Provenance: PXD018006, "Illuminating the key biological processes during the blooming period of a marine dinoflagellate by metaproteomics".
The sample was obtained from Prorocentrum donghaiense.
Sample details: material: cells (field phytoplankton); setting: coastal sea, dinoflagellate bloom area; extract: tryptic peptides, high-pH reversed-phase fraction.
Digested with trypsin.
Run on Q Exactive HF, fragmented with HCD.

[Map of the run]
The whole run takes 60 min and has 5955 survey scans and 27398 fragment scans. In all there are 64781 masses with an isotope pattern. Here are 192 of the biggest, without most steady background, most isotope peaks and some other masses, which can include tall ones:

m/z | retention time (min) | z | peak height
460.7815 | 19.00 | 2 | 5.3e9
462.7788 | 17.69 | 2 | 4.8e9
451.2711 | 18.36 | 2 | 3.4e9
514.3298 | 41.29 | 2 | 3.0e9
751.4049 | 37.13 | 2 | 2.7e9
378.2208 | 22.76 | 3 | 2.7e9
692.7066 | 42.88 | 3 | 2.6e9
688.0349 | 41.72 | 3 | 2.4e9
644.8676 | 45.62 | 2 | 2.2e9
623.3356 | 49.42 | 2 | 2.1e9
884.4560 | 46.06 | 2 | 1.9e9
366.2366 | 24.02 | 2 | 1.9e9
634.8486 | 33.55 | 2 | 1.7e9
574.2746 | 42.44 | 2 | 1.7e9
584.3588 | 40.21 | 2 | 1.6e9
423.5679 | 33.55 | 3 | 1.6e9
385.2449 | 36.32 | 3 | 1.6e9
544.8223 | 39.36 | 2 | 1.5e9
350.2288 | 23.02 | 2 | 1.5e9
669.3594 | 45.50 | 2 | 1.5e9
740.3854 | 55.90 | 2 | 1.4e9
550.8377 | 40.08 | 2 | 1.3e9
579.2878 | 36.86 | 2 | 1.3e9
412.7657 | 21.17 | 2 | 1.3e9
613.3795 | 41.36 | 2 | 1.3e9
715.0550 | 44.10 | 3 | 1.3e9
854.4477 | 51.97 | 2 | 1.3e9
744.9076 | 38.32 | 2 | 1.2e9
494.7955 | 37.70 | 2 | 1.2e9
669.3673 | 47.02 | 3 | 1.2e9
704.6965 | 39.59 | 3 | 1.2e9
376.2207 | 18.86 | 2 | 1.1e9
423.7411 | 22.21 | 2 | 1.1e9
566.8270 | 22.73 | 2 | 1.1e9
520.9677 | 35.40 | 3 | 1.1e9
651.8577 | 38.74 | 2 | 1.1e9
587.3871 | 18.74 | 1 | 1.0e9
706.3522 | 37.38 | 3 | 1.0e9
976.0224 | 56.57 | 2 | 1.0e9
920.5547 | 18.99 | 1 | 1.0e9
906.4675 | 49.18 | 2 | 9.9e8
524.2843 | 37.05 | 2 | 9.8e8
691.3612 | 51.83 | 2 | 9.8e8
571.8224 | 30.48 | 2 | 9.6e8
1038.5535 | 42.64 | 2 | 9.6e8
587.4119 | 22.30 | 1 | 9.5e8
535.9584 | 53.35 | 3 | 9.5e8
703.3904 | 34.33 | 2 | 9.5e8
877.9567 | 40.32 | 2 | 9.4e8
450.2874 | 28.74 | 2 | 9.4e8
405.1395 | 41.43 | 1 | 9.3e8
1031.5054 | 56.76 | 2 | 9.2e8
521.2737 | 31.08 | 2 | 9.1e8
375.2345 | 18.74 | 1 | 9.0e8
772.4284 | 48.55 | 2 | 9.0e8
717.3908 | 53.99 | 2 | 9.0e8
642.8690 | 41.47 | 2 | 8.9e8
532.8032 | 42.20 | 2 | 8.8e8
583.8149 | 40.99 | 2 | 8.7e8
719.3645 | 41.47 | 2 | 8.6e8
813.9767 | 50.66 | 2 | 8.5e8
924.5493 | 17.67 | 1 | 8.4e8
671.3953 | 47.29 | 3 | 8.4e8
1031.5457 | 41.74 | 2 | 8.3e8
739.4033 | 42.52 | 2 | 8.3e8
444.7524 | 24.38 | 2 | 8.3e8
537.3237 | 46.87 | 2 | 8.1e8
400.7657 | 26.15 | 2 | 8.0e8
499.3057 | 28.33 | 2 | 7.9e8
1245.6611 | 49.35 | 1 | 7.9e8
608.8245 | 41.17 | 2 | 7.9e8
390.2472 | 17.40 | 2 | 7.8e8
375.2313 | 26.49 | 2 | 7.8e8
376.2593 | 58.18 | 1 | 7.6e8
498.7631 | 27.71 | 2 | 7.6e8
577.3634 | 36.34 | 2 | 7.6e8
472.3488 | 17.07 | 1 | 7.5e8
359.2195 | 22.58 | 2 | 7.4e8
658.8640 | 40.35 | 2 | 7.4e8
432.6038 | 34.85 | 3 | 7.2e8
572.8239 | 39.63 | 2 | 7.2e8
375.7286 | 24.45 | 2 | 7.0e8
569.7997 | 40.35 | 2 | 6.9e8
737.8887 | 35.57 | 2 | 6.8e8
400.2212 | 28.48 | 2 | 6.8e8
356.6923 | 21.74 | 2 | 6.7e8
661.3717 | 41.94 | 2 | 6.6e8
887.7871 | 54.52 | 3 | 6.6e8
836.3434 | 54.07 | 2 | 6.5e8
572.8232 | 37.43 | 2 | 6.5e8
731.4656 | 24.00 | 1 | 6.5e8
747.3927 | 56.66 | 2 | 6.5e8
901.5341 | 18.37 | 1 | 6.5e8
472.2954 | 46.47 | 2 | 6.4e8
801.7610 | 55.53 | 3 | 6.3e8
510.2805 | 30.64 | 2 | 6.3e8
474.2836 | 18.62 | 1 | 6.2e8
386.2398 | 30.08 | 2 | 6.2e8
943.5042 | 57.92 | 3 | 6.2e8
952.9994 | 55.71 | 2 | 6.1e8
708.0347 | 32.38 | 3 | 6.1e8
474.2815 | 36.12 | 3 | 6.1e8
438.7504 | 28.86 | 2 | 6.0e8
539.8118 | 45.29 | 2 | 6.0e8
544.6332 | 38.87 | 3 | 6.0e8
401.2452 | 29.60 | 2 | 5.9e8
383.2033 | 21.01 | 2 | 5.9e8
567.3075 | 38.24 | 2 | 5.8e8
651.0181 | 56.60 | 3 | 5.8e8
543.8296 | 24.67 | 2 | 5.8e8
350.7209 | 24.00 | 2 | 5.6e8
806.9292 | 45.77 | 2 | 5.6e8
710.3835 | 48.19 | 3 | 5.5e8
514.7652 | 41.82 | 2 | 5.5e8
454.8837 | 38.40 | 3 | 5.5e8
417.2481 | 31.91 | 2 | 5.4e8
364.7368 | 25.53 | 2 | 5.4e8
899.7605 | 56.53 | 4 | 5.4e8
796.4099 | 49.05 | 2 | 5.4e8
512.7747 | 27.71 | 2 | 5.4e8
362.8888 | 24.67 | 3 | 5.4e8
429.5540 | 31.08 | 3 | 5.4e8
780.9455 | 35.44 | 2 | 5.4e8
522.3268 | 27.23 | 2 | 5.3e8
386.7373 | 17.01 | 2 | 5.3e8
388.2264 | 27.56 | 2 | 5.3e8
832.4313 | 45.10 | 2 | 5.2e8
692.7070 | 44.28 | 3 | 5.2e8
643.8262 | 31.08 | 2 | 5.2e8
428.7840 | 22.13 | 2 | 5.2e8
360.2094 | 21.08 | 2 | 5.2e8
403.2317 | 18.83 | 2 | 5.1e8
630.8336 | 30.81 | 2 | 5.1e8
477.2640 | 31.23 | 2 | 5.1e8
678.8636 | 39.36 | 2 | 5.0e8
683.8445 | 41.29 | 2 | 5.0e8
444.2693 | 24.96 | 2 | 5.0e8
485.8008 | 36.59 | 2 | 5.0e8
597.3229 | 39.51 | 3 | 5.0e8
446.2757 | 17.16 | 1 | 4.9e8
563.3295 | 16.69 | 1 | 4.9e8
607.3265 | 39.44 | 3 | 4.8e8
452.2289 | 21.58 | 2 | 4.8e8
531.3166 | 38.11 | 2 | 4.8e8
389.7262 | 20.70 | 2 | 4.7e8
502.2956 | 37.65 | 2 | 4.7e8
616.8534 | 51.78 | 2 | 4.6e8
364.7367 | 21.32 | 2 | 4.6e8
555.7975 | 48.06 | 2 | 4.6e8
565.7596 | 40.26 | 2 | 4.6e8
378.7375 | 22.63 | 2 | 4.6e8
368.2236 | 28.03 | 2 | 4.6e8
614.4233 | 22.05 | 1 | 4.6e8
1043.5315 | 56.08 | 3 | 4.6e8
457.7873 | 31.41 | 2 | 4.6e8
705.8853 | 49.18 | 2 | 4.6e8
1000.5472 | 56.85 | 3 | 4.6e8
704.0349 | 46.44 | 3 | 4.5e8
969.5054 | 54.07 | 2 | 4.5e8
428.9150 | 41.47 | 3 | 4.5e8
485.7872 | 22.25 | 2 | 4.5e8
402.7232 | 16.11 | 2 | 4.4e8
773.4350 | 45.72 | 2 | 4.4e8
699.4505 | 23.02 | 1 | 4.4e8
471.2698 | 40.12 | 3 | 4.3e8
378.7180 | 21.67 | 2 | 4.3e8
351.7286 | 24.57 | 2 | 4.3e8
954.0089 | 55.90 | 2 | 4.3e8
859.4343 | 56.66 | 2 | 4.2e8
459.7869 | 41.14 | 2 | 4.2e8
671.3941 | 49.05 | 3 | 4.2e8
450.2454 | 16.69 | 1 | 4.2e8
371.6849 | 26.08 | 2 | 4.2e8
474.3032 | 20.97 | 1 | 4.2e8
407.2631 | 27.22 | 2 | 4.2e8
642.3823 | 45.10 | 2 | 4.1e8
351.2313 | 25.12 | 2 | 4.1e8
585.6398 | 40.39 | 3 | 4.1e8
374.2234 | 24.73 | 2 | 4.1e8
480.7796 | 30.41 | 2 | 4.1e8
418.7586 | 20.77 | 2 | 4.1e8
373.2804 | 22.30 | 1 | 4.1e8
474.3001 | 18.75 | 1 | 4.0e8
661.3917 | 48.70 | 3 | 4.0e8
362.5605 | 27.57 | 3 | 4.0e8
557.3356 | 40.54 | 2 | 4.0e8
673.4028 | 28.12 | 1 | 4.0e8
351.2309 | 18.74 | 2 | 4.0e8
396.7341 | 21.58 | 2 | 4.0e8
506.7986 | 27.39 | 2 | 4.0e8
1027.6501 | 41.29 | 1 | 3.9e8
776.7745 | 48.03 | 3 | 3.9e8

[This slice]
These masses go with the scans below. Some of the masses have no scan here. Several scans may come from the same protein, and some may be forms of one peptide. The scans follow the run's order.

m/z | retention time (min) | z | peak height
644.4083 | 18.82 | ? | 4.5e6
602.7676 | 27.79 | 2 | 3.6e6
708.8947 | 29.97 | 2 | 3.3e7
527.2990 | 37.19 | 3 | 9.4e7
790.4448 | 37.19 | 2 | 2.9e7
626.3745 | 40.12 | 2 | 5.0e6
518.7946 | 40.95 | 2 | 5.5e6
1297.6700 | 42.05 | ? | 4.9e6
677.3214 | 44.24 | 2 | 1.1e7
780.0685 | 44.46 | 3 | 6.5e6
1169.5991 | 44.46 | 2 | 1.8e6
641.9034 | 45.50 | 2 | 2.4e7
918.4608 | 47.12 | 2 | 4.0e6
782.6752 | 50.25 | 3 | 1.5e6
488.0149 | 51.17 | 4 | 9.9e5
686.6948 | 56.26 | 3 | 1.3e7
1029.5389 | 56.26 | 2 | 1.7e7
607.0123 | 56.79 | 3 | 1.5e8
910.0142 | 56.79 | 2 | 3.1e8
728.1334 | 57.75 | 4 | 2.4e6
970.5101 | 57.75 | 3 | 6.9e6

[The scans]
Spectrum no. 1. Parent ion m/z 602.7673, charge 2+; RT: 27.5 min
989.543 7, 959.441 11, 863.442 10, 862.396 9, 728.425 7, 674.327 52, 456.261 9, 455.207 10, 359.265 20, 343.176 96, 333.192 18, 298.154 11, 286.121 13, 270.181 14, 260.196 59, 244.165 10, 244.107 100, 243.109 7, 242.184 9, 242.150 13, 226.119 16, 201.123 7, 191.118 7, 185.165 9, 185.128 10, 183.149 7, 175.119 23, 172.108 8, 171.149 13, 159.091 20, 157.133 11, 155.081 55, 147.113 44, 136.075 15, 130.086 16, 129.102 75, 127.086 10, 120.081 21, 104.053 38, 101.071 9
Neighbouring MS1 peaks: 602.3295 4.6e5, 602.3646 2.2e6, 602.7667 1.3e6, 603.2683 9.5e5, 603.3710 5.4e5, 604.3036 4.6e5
Peak identities:
147.11 → y1+ +K
674.33 → y6+
862.40 → y8+ +GM
959.44 → y9+ +P
129.10 → y1-H2O+
130.09 → y1-NH3+
101.07 → imm(Q)
104.05 → imm(M)
Best match: GGMPGMPGMQNK - probable, 90%

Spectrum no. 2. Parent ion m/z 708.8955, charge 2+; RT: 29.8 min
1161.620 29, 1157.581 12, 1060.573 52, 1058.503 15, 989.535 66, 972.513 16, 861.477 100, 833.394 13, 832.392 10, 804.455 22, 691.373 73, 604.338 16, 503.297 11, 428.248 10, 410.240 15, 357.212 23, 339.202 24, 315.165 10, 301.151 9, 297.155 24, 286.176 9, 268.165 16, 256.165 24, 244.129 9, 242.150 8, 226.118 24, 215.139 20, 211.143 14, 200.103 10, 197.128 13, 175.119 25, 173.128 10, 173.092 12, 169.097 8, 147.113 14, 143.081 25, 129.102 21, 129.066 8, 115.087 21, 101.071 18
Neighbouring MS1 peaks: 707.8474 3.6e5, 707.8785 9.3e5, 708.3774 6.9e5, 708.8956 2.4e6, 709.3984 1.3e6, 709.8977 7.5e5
Peak identities:
175.12 → y1+ +R
503.30 → y4+ +SQL
604.34 → y5+ +T
691.37 → y6+ +S
804.46 → y7+ +I
861.48 → y8+ +G
989.54 → y9+ +Q
1060.57 → y10+ +A
1161.62 → y11+ +T
143.08 → b2+ +AA
256.17 → b3+ +L
357.21 → b4+ +T
428.25 → b5+ +A
972.51 → y9-NH3+
339.20 → b4-H2O+
410.24 → b5-H2O+
115.09 → a2+
173.09 → internal TA
197.13 → internal LT-H2O
200.10 → internal AQ
215.14 → internal LT
242.15 → internal QL
268.17 → internal ALT-H2O
286.18 → internal ALT
301.15 → internal TAQ
101.07 → imm(Q)
Best match: AALTAQGISTSQLR - confident, 99%

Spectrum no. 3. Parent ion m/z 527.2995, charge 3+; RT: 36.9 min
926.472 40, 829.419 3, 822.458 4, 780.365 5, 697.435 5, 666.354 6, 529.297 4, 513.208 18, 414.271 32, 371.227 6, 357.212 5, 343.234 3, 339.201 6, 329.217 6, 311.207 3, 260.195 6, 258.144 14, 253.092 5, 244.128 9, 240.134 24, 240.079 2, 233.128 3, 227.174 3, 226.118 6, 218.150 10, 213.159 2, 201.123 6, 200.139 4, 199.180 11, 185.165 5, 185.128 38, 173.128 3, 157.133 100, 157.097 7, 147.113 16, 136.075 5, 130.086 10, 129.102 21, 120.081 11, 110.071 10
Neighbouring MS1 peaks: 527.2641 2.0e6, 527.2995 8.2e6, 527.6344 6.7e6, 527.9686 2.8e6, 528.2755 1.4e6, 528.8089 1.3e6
Peak identities:
147.11 → y1+ +K
218.15 → y2+ +A
414.27 → y4+ +PV
529.30 → y5+ +D
666.35 → y6+ +H
829.42 → y7+ +Y
926.47 → y8+ +P
185.13 → b2+ +AI
129.10 → y1-H2O+
130.09 → y1-NH3+
200.14 → y2-H2O+
201.12 → y2-NH3+
157.13 → a2+
157.10 → internal VG
185.17 → internal IV-CO
199.18 → internal LL-CO
213.16 → internal IV
226.12 → internal VGS-H2O
227.17 → internal LL
240.13 → internal GSL-H2O
244.13 → internal VGS
253.09 → internal HD
258.14 → internal GSL
357.21 → internal IVGS
371.23 → internal GSLL
513.21 → internal PYHD
110.07 → imm(H)
136.08 → imm(Y)
Best match: AIVGSLLPYHDPVAK - possible, 50%; ALVGSLLPYHDPVAK - possible, 50%
I/L variants: identical fragment masses.

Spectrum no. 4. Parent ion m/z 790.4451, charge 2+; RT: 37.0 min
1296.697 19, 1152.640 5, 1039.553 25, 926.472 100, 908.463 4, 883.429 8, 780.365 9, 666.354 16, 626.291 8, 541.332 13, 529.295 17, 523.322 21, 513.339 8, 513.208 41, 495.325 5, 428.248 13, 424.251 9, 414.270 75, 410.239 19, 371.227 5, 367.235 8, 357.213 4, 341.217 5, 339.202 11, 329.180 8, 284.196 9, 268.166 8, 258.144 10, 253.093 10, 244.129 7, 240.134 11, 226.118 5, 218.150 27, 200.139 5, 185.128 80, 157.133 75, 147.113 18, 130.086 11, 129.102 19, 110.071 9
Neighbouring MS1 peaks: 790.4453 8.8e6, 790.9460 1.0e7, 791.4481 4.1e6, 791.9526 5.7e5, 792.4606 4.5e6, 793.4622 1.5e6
Peak identities:
147.11 → y1+ +K
218.15 → y2+ +A
414.27 → y4+ +PV
529.30 → y5+ +D
666.35 → y6+ +H
926.47 → y8+ +PY
1039.55 → y9+ +L
1152.64 → y10+ +L
1296.70 → y12+ +GS
185.13 → b2+ +AI
284.20 → b3+ +V
341.22 → b4+ +G
428.25 → b5+ +S
541.33 → b6+ +L
129.10 → y1-H2O+
130.09 → y1-NH3+
200.14 → y2-H2O+
908.46 → y8-H2O+
410.24 → b5-H2O+
523.32 → b6-H2O+
157.13 → a2+
513.34 → a6+
226.12 → internal VGS-H2O
240.13 → internal GSL-H2O
244.13 → internal VGS
253.09 → internal HD
258.14 → internal GSL
268.17 → internal PVA
357.21 → internal IVGS
371.23 → internal GSLL
513.21 → internal PYHD
110.07 → imm(H)
Best match: AIVGSLLPYHDPVAK - possible, 50%; ALVGSLLPYHDPVAK - possible, 50%
I/L variants: identical fragment masses.

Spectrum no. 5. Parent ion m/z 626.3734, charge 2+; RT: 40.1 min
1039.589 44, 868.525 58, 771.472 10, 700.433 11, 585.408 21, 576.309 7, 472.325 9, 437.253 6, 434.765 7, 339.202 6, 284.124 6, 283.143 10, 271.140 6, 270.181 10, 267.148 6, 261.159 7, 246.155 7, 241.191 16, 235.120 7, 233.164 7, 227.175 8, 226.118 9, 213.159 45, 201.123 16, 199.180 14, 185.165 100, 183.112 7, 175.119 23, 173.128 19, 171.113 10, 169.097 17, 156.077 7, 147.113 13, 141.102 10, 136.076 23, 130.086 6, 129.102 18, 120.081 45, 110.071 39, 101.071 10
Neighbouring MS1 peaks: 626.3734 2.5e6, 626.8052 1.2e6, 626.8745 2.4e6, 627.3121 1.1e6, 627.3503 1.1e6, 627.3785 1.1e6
Peak identities:
175.12 → y1+ +R
472.33 → y4+ +ALI
585.41 → y5+ +L
700.43 → y6+ +D
771.47 → y7+ +A
868.53 → y8+ +P
434.77 → y8++
1039.59 → y10+ +GN
213.16 → b2+ +IV
270.18 → b3+ +G
185.17 → a2+
141.10 → internal PA-CO
169.10 → internal PA
199.18 → internal LI-CO
227.18 → internal LI
271.14 → internal VGN
284.12 → internal PAD
Best match: IVGNPADLALIR - confident, 99%

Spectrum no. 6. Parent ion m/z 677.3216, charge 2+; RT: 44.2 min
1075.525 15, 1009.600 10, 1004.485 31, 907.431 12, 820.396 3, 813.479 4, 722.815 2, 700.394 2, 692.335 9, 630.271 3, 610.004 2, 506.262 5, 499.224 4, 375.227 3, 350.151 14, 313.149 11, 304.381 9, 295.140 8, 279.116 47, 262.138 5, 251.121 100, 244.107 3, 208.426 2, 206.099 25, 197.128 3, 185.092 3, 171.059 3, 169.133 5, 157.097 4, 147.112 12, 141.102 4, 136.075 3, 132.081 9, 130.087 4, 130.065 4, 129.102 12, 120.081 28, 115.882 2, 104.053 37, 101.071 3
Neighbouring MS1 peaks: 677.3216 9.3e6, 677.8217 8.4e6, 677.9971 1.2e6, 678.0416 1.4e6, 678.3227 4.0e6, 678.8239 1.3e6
Peak identities:
147.11 → y1+ +K
262.14 → y2+ +D
375.23 → y3+ +L
506.26 → y4+ +M
692.34 → y5+ +W
820.40 → y6+ +Q
907.43 → y7+ +S
1004.49 → y8+ +P
1075.53 → y9+ +A
279.12 → b2+ +MF
350.15 → b3+ +A
129.10 → y1-H2O+
130.09 → y1-NH3+
251.12 → a2+
157.10 → internal PS-CO
185.09 → internal PS
295.14 → internal PSQ-H2O
313.15 → internal PSQ
499.22 → internal PSQW
630.27 → internal PSQWM
101.07 → imm(Q)
104.05 → imm(M)
120.08 → imm(F)
Best match: MFAPSQWMLDK - likely, 75%

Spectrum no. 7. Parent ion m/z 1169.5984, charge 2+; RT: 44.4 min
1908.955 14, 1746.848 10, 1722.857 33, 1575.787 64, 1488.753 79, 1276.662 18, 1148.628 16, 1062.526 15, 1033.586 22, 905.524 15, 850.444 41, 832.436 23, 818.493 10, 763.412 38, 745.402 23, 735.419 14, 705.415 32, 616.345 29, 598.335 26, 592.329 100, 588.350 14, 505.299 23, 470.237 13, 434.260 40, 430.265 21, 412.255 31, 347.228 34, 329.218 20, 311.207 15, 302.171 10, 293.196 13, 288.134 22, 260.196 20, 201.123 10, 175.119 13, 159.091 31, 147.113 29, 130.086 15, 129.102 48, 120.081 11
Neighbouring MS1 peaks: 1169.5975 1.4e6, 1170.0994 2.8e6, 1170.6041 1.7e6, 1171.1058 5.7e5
Peak identities:
147.11 → y1+ +K
260.20 → y2+ +L
347.23 → y3+ +S
434.26 → y4+ +S
505.30 → y5+ +A
592.33 → y6+ +S
705.42 → y7+ +I
818.49 → y8+ +L
905.52 → y9+ +S
1033.59 → y10+ +Q
1276.66 → y12+ +QD
1488.75 → y14+ +PD
1575.79 → y15+ +S
1722.86 → y16+ +F
329.22 → b3+ +KSL
430.27 → b4+ +T
616.35 → b5+ +W
763.41 → b6+ +F
850.44 → b7+ +S
1062.53 → b9+ +PD
1746.85 → b15+
129.10 → y1-H2O+
130.09 → y1-NH3+
311.21 → b3-H2O+
412.26 → b4-H2O+
598.34 → b5-H2O+
745.40 → b6-H2O+
832.44 → b7-H2O+
588.35 → a5+
735.42 → a6+
201.12 → internal SL
288.13 → internal TW
302.17 → internal SLT
120.08 → imm(F)
159.09 → imm(W)
Best match: KSLTWFSPDQDQSLISASSLK - confident, 99%

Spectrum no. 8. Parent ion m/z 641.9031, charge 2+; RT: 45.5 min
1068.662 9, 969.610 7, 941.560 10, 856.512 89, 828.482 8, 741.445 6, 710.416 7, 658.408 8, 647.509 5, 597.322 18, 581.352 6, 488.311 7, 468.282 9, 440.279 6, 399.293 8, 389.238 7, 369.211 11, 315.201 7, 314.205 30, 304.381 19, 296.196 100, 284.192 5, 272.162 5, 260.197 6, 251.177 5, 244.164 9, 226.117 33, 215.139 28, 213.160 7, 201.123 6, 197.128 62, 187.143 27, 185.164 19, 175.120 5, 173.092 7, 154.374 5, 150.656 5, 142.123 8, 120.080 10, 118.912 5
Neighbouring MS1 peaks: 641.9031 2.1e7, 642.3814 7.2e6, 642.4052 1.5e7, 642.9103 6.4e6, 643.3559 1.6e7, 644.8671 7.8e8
Peak identities:
260.20 → y2+ +LK
389.24 → y3+ +E
488.31 → y4+ +V
658.41 → y6+ +GL
856.51 → y8+ +PT
1068.66 → y10+ +VI
215.14 → b2+ +IT
314.21 → b3+ +V
741.45 → y7-H2O+
197.13 → b2-H2O+
296.20 → b3-H2O+
187.14 → a2+
185.16 → internal VI-CO
201.12 → internal TV
213.16 → internal VI
272.16 → internal TGL
369.21 → internal IPTG
468.28 → internal PTGLV
597.32 → internal PTGLVE
Best match: ITVIPTGLVELK - confident, 99%

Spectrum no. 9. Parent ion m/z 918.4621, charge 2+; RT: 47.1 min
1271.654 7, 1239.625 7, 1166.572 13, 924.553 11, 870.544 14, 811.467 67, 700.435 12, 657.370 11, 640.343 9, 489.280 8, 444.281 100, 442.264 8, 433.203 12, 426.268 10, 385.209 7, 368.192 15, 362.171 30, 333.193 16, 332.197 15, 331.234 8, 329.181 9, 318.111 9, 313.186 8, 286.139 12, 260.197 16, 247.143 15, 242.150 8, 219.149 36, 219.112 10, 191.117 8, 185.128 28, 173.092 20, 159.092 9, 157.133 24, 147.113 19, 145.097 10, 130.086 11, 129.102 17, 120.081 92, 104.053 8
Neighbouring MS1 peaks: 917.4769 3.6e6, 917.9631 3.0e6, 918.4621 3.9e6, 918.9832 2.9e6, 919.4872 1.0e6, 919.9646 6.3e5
Peak identities:
147.11 → y1+ +K
260.20 → y2+ +L
444.28 → y4+ +PS
811.47 → y8+
924.55 → y9+ +I
1271.65 → y12+ +DTM
247.14 → b2+ +FV
362.17 → b3+ +D
433.20 → b4+ +A
129.10 → y1-H2O+
130.09 → y1-NH3+
426.27 → y4-H2O+
219.15 → a2+
286.14 → internal VDA
318.11 → internal DAM
368.19 → internal PNGV
104.05 → imm(M)
120.08 → imm(F)
Best match: FVDAMDTMIPNGVPSLK via the M+1 peak - confident, 99%

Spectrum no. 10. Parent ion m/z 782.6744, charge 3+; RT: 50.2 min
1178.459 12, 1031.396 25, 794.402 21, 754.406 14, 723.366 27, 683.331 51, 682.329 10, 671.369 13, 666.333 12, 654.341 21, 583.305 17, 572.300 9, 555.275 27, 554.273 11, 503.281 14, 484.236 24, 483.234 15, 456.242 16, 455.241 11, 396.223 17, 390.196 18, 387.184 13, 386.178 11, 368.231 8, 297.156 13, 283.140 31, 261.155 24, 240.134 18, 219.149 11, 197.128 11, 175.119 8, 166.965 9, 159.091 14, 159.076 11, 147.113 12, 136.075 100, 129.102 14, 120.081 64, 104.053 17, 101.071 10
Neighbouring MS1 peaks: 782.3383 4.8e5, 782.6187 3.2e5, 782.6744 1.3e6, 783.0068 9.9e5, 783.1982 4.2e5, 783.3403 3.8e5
Peak identities: no assignments
Best match: none found

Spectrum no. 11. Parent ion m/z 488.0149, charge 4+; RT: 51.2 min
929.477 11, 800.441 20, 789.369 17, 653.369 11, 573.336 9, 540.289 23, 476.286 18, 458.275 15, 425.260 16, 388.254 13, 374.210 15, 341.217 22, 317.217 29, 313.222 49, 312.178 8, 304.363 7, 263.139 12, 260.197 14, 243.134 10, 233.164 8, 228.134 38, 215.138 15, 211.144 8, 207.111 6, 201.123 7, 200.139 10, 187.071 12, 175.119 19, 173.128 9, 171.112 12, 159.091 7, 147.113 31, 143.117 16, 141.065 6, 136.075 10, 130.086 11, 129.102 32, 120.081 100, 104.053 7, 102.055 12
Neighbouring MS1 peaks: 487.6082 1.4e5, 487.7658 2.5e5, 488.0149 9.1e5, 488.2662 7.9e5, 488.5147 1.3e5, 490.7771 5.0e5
Peak identities:
175.12 → y1+ +R
312.18 → y2+ +H
425.26 → y3+ +L
540.29 → y4+ +D
653.37 → y5+ +I
800.44 → y6+ +F
929.48 → y7+ +E
476.29 → b4+
573.34 → b5+ +P
458.28 → b4-H2O+
102.06 → imm(E)
120.08 → imm(F)
Best match: KLFSPFGEIEFIDLHR via the M+1 peak - confident, 99%

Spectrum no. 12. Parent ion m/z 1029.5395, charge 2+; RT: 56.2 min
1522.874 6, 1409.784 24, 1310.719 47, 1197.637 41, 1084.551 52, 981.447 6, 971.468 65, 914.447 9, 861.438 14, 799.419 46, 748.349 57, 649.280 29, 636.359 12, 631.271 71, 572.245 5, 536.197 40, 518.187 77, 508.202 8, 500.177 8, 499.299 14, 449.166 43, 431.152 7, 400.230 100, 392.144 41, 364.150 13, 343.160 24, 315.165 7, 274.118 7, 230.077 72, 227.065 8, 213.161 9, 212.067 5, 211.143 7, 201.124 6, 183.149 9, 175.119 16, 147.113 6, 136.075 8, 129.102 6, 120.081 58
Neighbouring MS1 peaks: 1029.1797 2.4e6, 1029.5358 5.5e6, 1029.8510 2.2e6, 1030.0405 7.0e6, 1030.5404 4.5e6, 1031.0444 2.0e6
Peak identities:
175.12 → y1+ +R
400.23 → y3+ +PQ
499.30 → y4+ +V
636.36 → y5+ +H
799.42 → y6+ +Y
914.45 → y7+ +D
971.47 → y8+ +G
1084.55 → y9+ +I
1197.64 → y10+ +L
1310.72 → y11+ +L
1409.78 → y12+ +V
1522.87 → y13+ +L
392.14 → b3+ +[+42.0106]-SDF
449.17 → b4+ +G
536.20 → b5+ +S
649.28 → b6+ +L
748.35 → b7+ +V
861.44 → b8+ +L
227.07 → b2-H2O+
431.15 → b4-H2O+
518.19 → b5-H2O+
631.27 → b6-H2O+
364.15 → a3+
508.20 → a5+
201.12 → internal SL
213.16 → internal LV
120.08 → imm(F)
136.08 → imm(Y)
Best match: [+42.0106]-SDFGSLVLLIGDYHVPQR - confident, 99%

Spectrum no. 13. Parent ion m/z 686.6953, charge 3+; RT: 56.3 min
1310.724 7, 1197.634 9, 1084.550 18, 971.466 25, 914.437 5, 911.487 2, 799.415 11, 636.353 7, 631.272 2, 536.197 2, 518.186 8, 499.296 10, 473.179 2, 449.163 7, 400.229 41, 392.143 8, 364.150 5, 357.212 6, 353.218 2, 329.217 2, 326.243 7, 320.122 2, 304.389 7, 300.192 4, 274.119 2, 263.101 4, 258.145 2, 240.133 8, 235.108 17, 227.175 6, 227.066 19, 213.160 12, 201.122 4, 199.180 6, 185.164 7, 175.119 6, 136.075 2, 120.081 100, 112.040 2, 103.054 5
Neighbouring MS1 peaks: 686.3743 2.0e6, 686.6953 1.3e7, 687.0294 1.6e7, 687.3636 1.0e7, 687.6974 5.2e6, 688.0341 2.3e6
Same neutral mass as scan 12, at another charge and at about the same time. The peaks in common include scan 12's y4+, y5+, y6+, y7+, y8+, y9+, y10+ and y11+.
Peak identities:
175.12 → y1+ +R
400.23 → y3+ +PQ
499.30 → y4+ +V
636.35 → y5+ +H
799.42 → y6+ +Y
914.44 → y7+ +D
971.47 → y8+ +G
1084.55 → y9+ +I
1197.63 → y10+ +L
1310.72 → y11+ +L
392.14 → b3+ +[+42.0106]-SDF
449.16 → b4+ +G
536.20 → b5+ +S
227.07 → b2-H2O+
518.19 → b5-H2O+
631.27 → b6-H2O+
364.15 → a3+
185.16 → internal LV-CO
199.18 → internal LL-CO
201.12 → internal SL
213.16 → internal LV
227.18 → internal LL
235.11 → internal DF-CO
240.13 → internal GSL-H2O
258.15 → internal GSL
263.10 → internal DF
300.19 → internal SLV
320.12 → internal DFG
326.24 → internal LVL
357.21 → internal GSLV
473.18 → internal GDYH
120.08 → imm(F)
136.08 → imm(Y)
Best match: [+42.0106]-SDFGSLVLLIGDYHVPQR - confident, 99%

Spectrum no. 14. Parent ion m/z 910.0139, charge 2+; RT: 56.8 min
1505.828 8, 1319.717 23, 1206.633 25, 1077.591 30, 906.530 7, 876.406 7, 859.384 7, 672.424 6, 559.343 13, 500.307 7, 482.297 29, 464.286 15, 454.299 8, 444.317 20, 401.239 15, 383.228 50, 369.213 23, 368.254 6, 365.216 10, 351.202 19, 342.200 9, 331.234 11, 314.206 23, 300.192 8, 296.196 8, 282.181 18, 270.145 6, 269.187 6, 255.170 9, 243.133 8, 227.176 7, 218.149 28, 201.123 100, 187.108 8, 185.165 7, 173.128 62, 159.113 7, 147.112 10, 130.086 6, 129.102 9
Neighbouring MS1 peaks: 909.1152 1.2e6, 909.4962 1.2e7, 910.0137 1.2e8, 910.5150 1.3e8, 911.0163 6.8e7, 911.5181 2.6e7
Peak identities:
147.11 → y1+ +K
218.15 → y2+ +A
331.23 → y3+ +I
444.32 → y4+ +L
559.34 → y5+ +D
672.42 → y6+ +L
906.53 → y8+ +SF
1077.59 → y10+ +GN
1206.63 → y11+ +E
1505.83 → y14+ +TVV
201.12 → b2+ +SL
314.21 → b3+ +L
129.10 → y1-H2O+
130.09 → y1-NH3+
296.20 → b3-H2O+
173.13 → a2+
227.18 → internal LL
282.18 → internal TVV-H2O
300.19 → internal TVV
342.20 → internal LDL
Best match: SLLTVVEGNSFLDLIAK - confident, 99%

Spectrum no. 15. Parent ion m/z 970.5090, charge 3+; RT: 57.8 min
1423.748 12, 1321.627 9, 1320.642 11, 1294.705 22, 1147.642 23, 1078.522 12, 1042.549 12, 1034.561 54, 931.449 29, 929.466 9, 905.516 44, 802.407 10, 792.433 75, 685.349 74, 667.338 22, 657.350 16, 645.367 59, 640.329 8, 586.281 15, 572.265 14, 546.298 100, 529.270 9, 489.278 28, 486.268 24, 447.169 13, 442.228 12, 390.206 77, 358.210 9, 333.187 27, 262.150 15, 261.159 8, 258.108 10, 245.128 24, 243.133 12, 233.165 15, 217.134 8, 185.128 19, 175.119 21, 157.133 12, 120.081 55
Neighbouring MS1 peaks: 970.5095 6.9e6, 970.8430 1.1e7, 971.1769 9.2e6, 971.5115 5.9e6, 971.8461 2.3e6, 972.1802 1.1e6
Peak identities:
175.12 → y1+ +R
262.15 → y2+ +S
333.19 → y3+ +A
390.21 → y4+ +G
489.28 → y5+ +V
546.30 → y6+ +G
645.37 → y7+ +V
792.43 → y8+ +F
905.52 → y9+ +L
1034.56 → y10+ +E
1147.64 → y11+ +I
1294.71 → y12+ +F
1423.75 → y13+ +E
185.13 → b2+ +AL
442.23 → b5+ +AGE
586.28 → b7+ +SG
685.35 → b8+ +V
929.47 → b10+ +PF
1042.55 → b11+ +I
667.34 → b8-H2O+
157.13 → a2+
657.35 → a8+
217.13 → internal PF-CO
233.17 → internal FI-CO
243.13 → internal IE
245.13 → internal PF
258.11 → internal AGE
261.16 → internal FI
358.21 → internal PFI
486.27 → internal PFIQ
120.08 → imm(F)
Best match: ALAGESGVPFIQSSAAEFIELFVGVGASR - confident, 99%

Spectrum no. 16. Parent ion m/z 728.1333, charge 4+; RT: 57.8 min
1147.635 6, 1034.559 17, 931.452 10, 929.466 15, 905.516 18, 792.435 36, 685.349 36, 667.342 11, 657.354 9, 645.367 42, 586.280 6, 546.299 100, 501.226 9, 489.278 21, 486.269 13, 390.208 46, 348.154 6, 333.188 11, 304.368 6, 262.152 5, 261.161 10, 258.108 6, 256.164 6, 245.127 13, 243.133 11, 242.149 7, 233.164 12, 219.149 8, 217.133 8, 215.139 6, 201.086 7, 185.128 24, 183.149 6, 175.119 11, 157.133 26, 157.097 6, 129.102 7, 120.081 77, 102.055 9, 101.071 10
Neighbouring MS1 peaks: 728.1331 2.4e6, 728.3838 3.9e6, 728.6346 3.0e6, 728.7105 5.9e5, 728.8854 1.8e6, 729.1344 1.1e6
Same neutral mass as scan 15, in a different charge state and at about the same time. Shared peaks include that scan's y4+, y5+, y6+, y7+, y8+, y9+, y10+ and y11+.
Peak identities:
175.12 → y1+ +R
262.15 → y2+ +S
333.19 → y3+ +A
390.21 → y4+ +G
489.28 → y5+ +V
546.30 → y6+ +G
645.37 → y7+ +V
792.44 → y8+ +F
905.52 → y9+ +L
1034.56 → y10+ +E
1147.64 → y11+ +I
185.13 → b2+ +AL
256.16 → b3+ +A
586.28 → b7+
685.35 → b8+ +V
929.47 → b10+ +PF
245.13 → y2-NH3+
667.34 → b8-H2O+
157.13 → a2+
657.35 → a8+
129.10 → internal GV-CO
157.10 → internal GV
201.09 → internal AE
215.14 → internal IE-CO
233.16 → internal FI-CO
242.15 → internal IQ
243.13 → internal IE
258.11 → internal AGE
261.16 → internal FI
348.15 → internal AEF
486.27 → internal PFIQ
101.07 → imm(Q)
102.06 → imm(E)
120.08 → imm(F)
Best match: ALAGESGVPFIQSSAAEFIELFVGVGASR - confident, 99%

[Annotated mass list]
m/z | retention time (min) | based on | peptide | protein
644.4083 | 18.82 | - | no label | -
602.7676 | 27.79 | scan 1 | GGMPGMPGMQNK | a variant or close relative of AAA+ ATPase domain-containing protein (A0ABN9WG62)
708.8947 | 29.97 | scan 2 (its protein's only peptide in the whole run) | AALTAQGISTSQLR | Lipocalin/cytosolic fatty-acid binding domain-containing protein (A0ABN9SMX4) (rests on one peptide)
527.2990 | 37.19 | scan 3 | AIVGSLLPYHDPVAK (I or L uncertain) | AAA+ ATPase domain-containing protein (A0ABN9WG62)
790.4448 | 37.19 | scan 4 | AIVGSLLPYHDPVAK (I or L uncertain) | AAA+ ATPase domain-containing protein (A0ABN9WG62)
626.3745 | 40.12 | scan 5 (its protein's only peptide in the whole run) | IVGNPADLALIR | Uncharacterized protein (A0ABN9XDG9) (rests on one peptide)
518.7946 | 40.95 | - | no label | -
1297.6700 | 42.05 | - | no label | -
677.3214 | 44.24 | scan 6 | MFAPSQWMLDK (uncertain) | -
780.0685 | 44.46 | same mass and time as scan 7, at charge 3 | KSLTWFSPDQDQSLISASSLK | AAA+ ATPase domain-containing protein (A0ABN9WG62)
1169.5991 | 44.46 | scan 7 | KSLTWFSPDQDQSLISASSLK | AAA+ ATPase domain-containing protein (A0ABN9WG62)
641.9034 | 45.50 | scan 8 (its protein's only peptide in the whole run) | ITVIPTGLVELK | Uncharacterized protein (A0ABN9VFL5) (rests on one peptide)
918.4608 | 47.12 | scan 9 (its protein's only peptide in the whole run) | FVDAMDTMIPNGVPSLK via the M+1 peak | a variant or close relative of UTP--glucose-1-phosphate uridylyltransferase (A0ABN9RVS9) (rests on one peptide)
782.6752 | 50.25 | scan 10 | no label | -
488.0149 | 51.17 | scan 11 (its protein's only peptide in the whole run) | KLFSPFGEIEFIDLHR via the M+1 peak | RRM domain-containing protein (A0ABN9SAB8) (rests on one peptide)
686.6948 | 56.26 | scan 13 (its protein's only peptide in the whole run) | [+42.0106]-SDFGSLVLLIGDYHVPQR | Vacuolar protein sorting-associated protein 29 (A0ABN9S4X0) (rests on one peptide)
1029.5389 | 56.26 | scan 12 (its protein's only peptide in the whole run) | [+42.0106]-SDFGSLVLLIGDYHVPQR | Vacuolar protein sorting-associated protein 29 (A0ABN9S4X0) (rests on one peptide)
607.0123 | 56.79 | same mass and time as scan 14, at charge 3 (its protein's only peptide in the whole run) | SLLTVVEGNSFLDLIAK | UTP--glucose-1-phosphate uridylyltransferase (A0ABN9RVS9) (rests on one peptide)
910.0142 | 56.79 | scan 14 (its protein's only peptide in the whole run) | SLLTVVEGNSFLDLIAK | UTP--glucose-1-phosphate uridylyltransferase (A0ABN9RVS9) (rests on one peptide)
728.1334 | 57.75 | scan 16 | ALAGESGVPFIQSSAAEFIELFVGVGASR | AAA+ ATPase domain-containing protein (A0ABN9WG62)
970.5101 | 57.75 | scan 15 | ALAGESGVPFIQSSAAEFIELFVGVGASR | AAA+ ATPase domain-containing protein (A0ABN9WG62)

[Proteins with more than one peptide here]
- Scans 1, 3, 4, 7, 15 and 16: 4 peptides of AAA+ ATPase domain-containing protein (PCOR1329_LOCUS67048, A0ABN9WG62, Prorocentrum cordatum) or of its close relatives.
- Scans 9 and 14: 2 peptides of UTP--glucose-1-phosphate uridylyltransferase (PCOR1329_LOCUS24162, A0ABN9RVS9, Prorocentrum cordatum) or of its close relatives.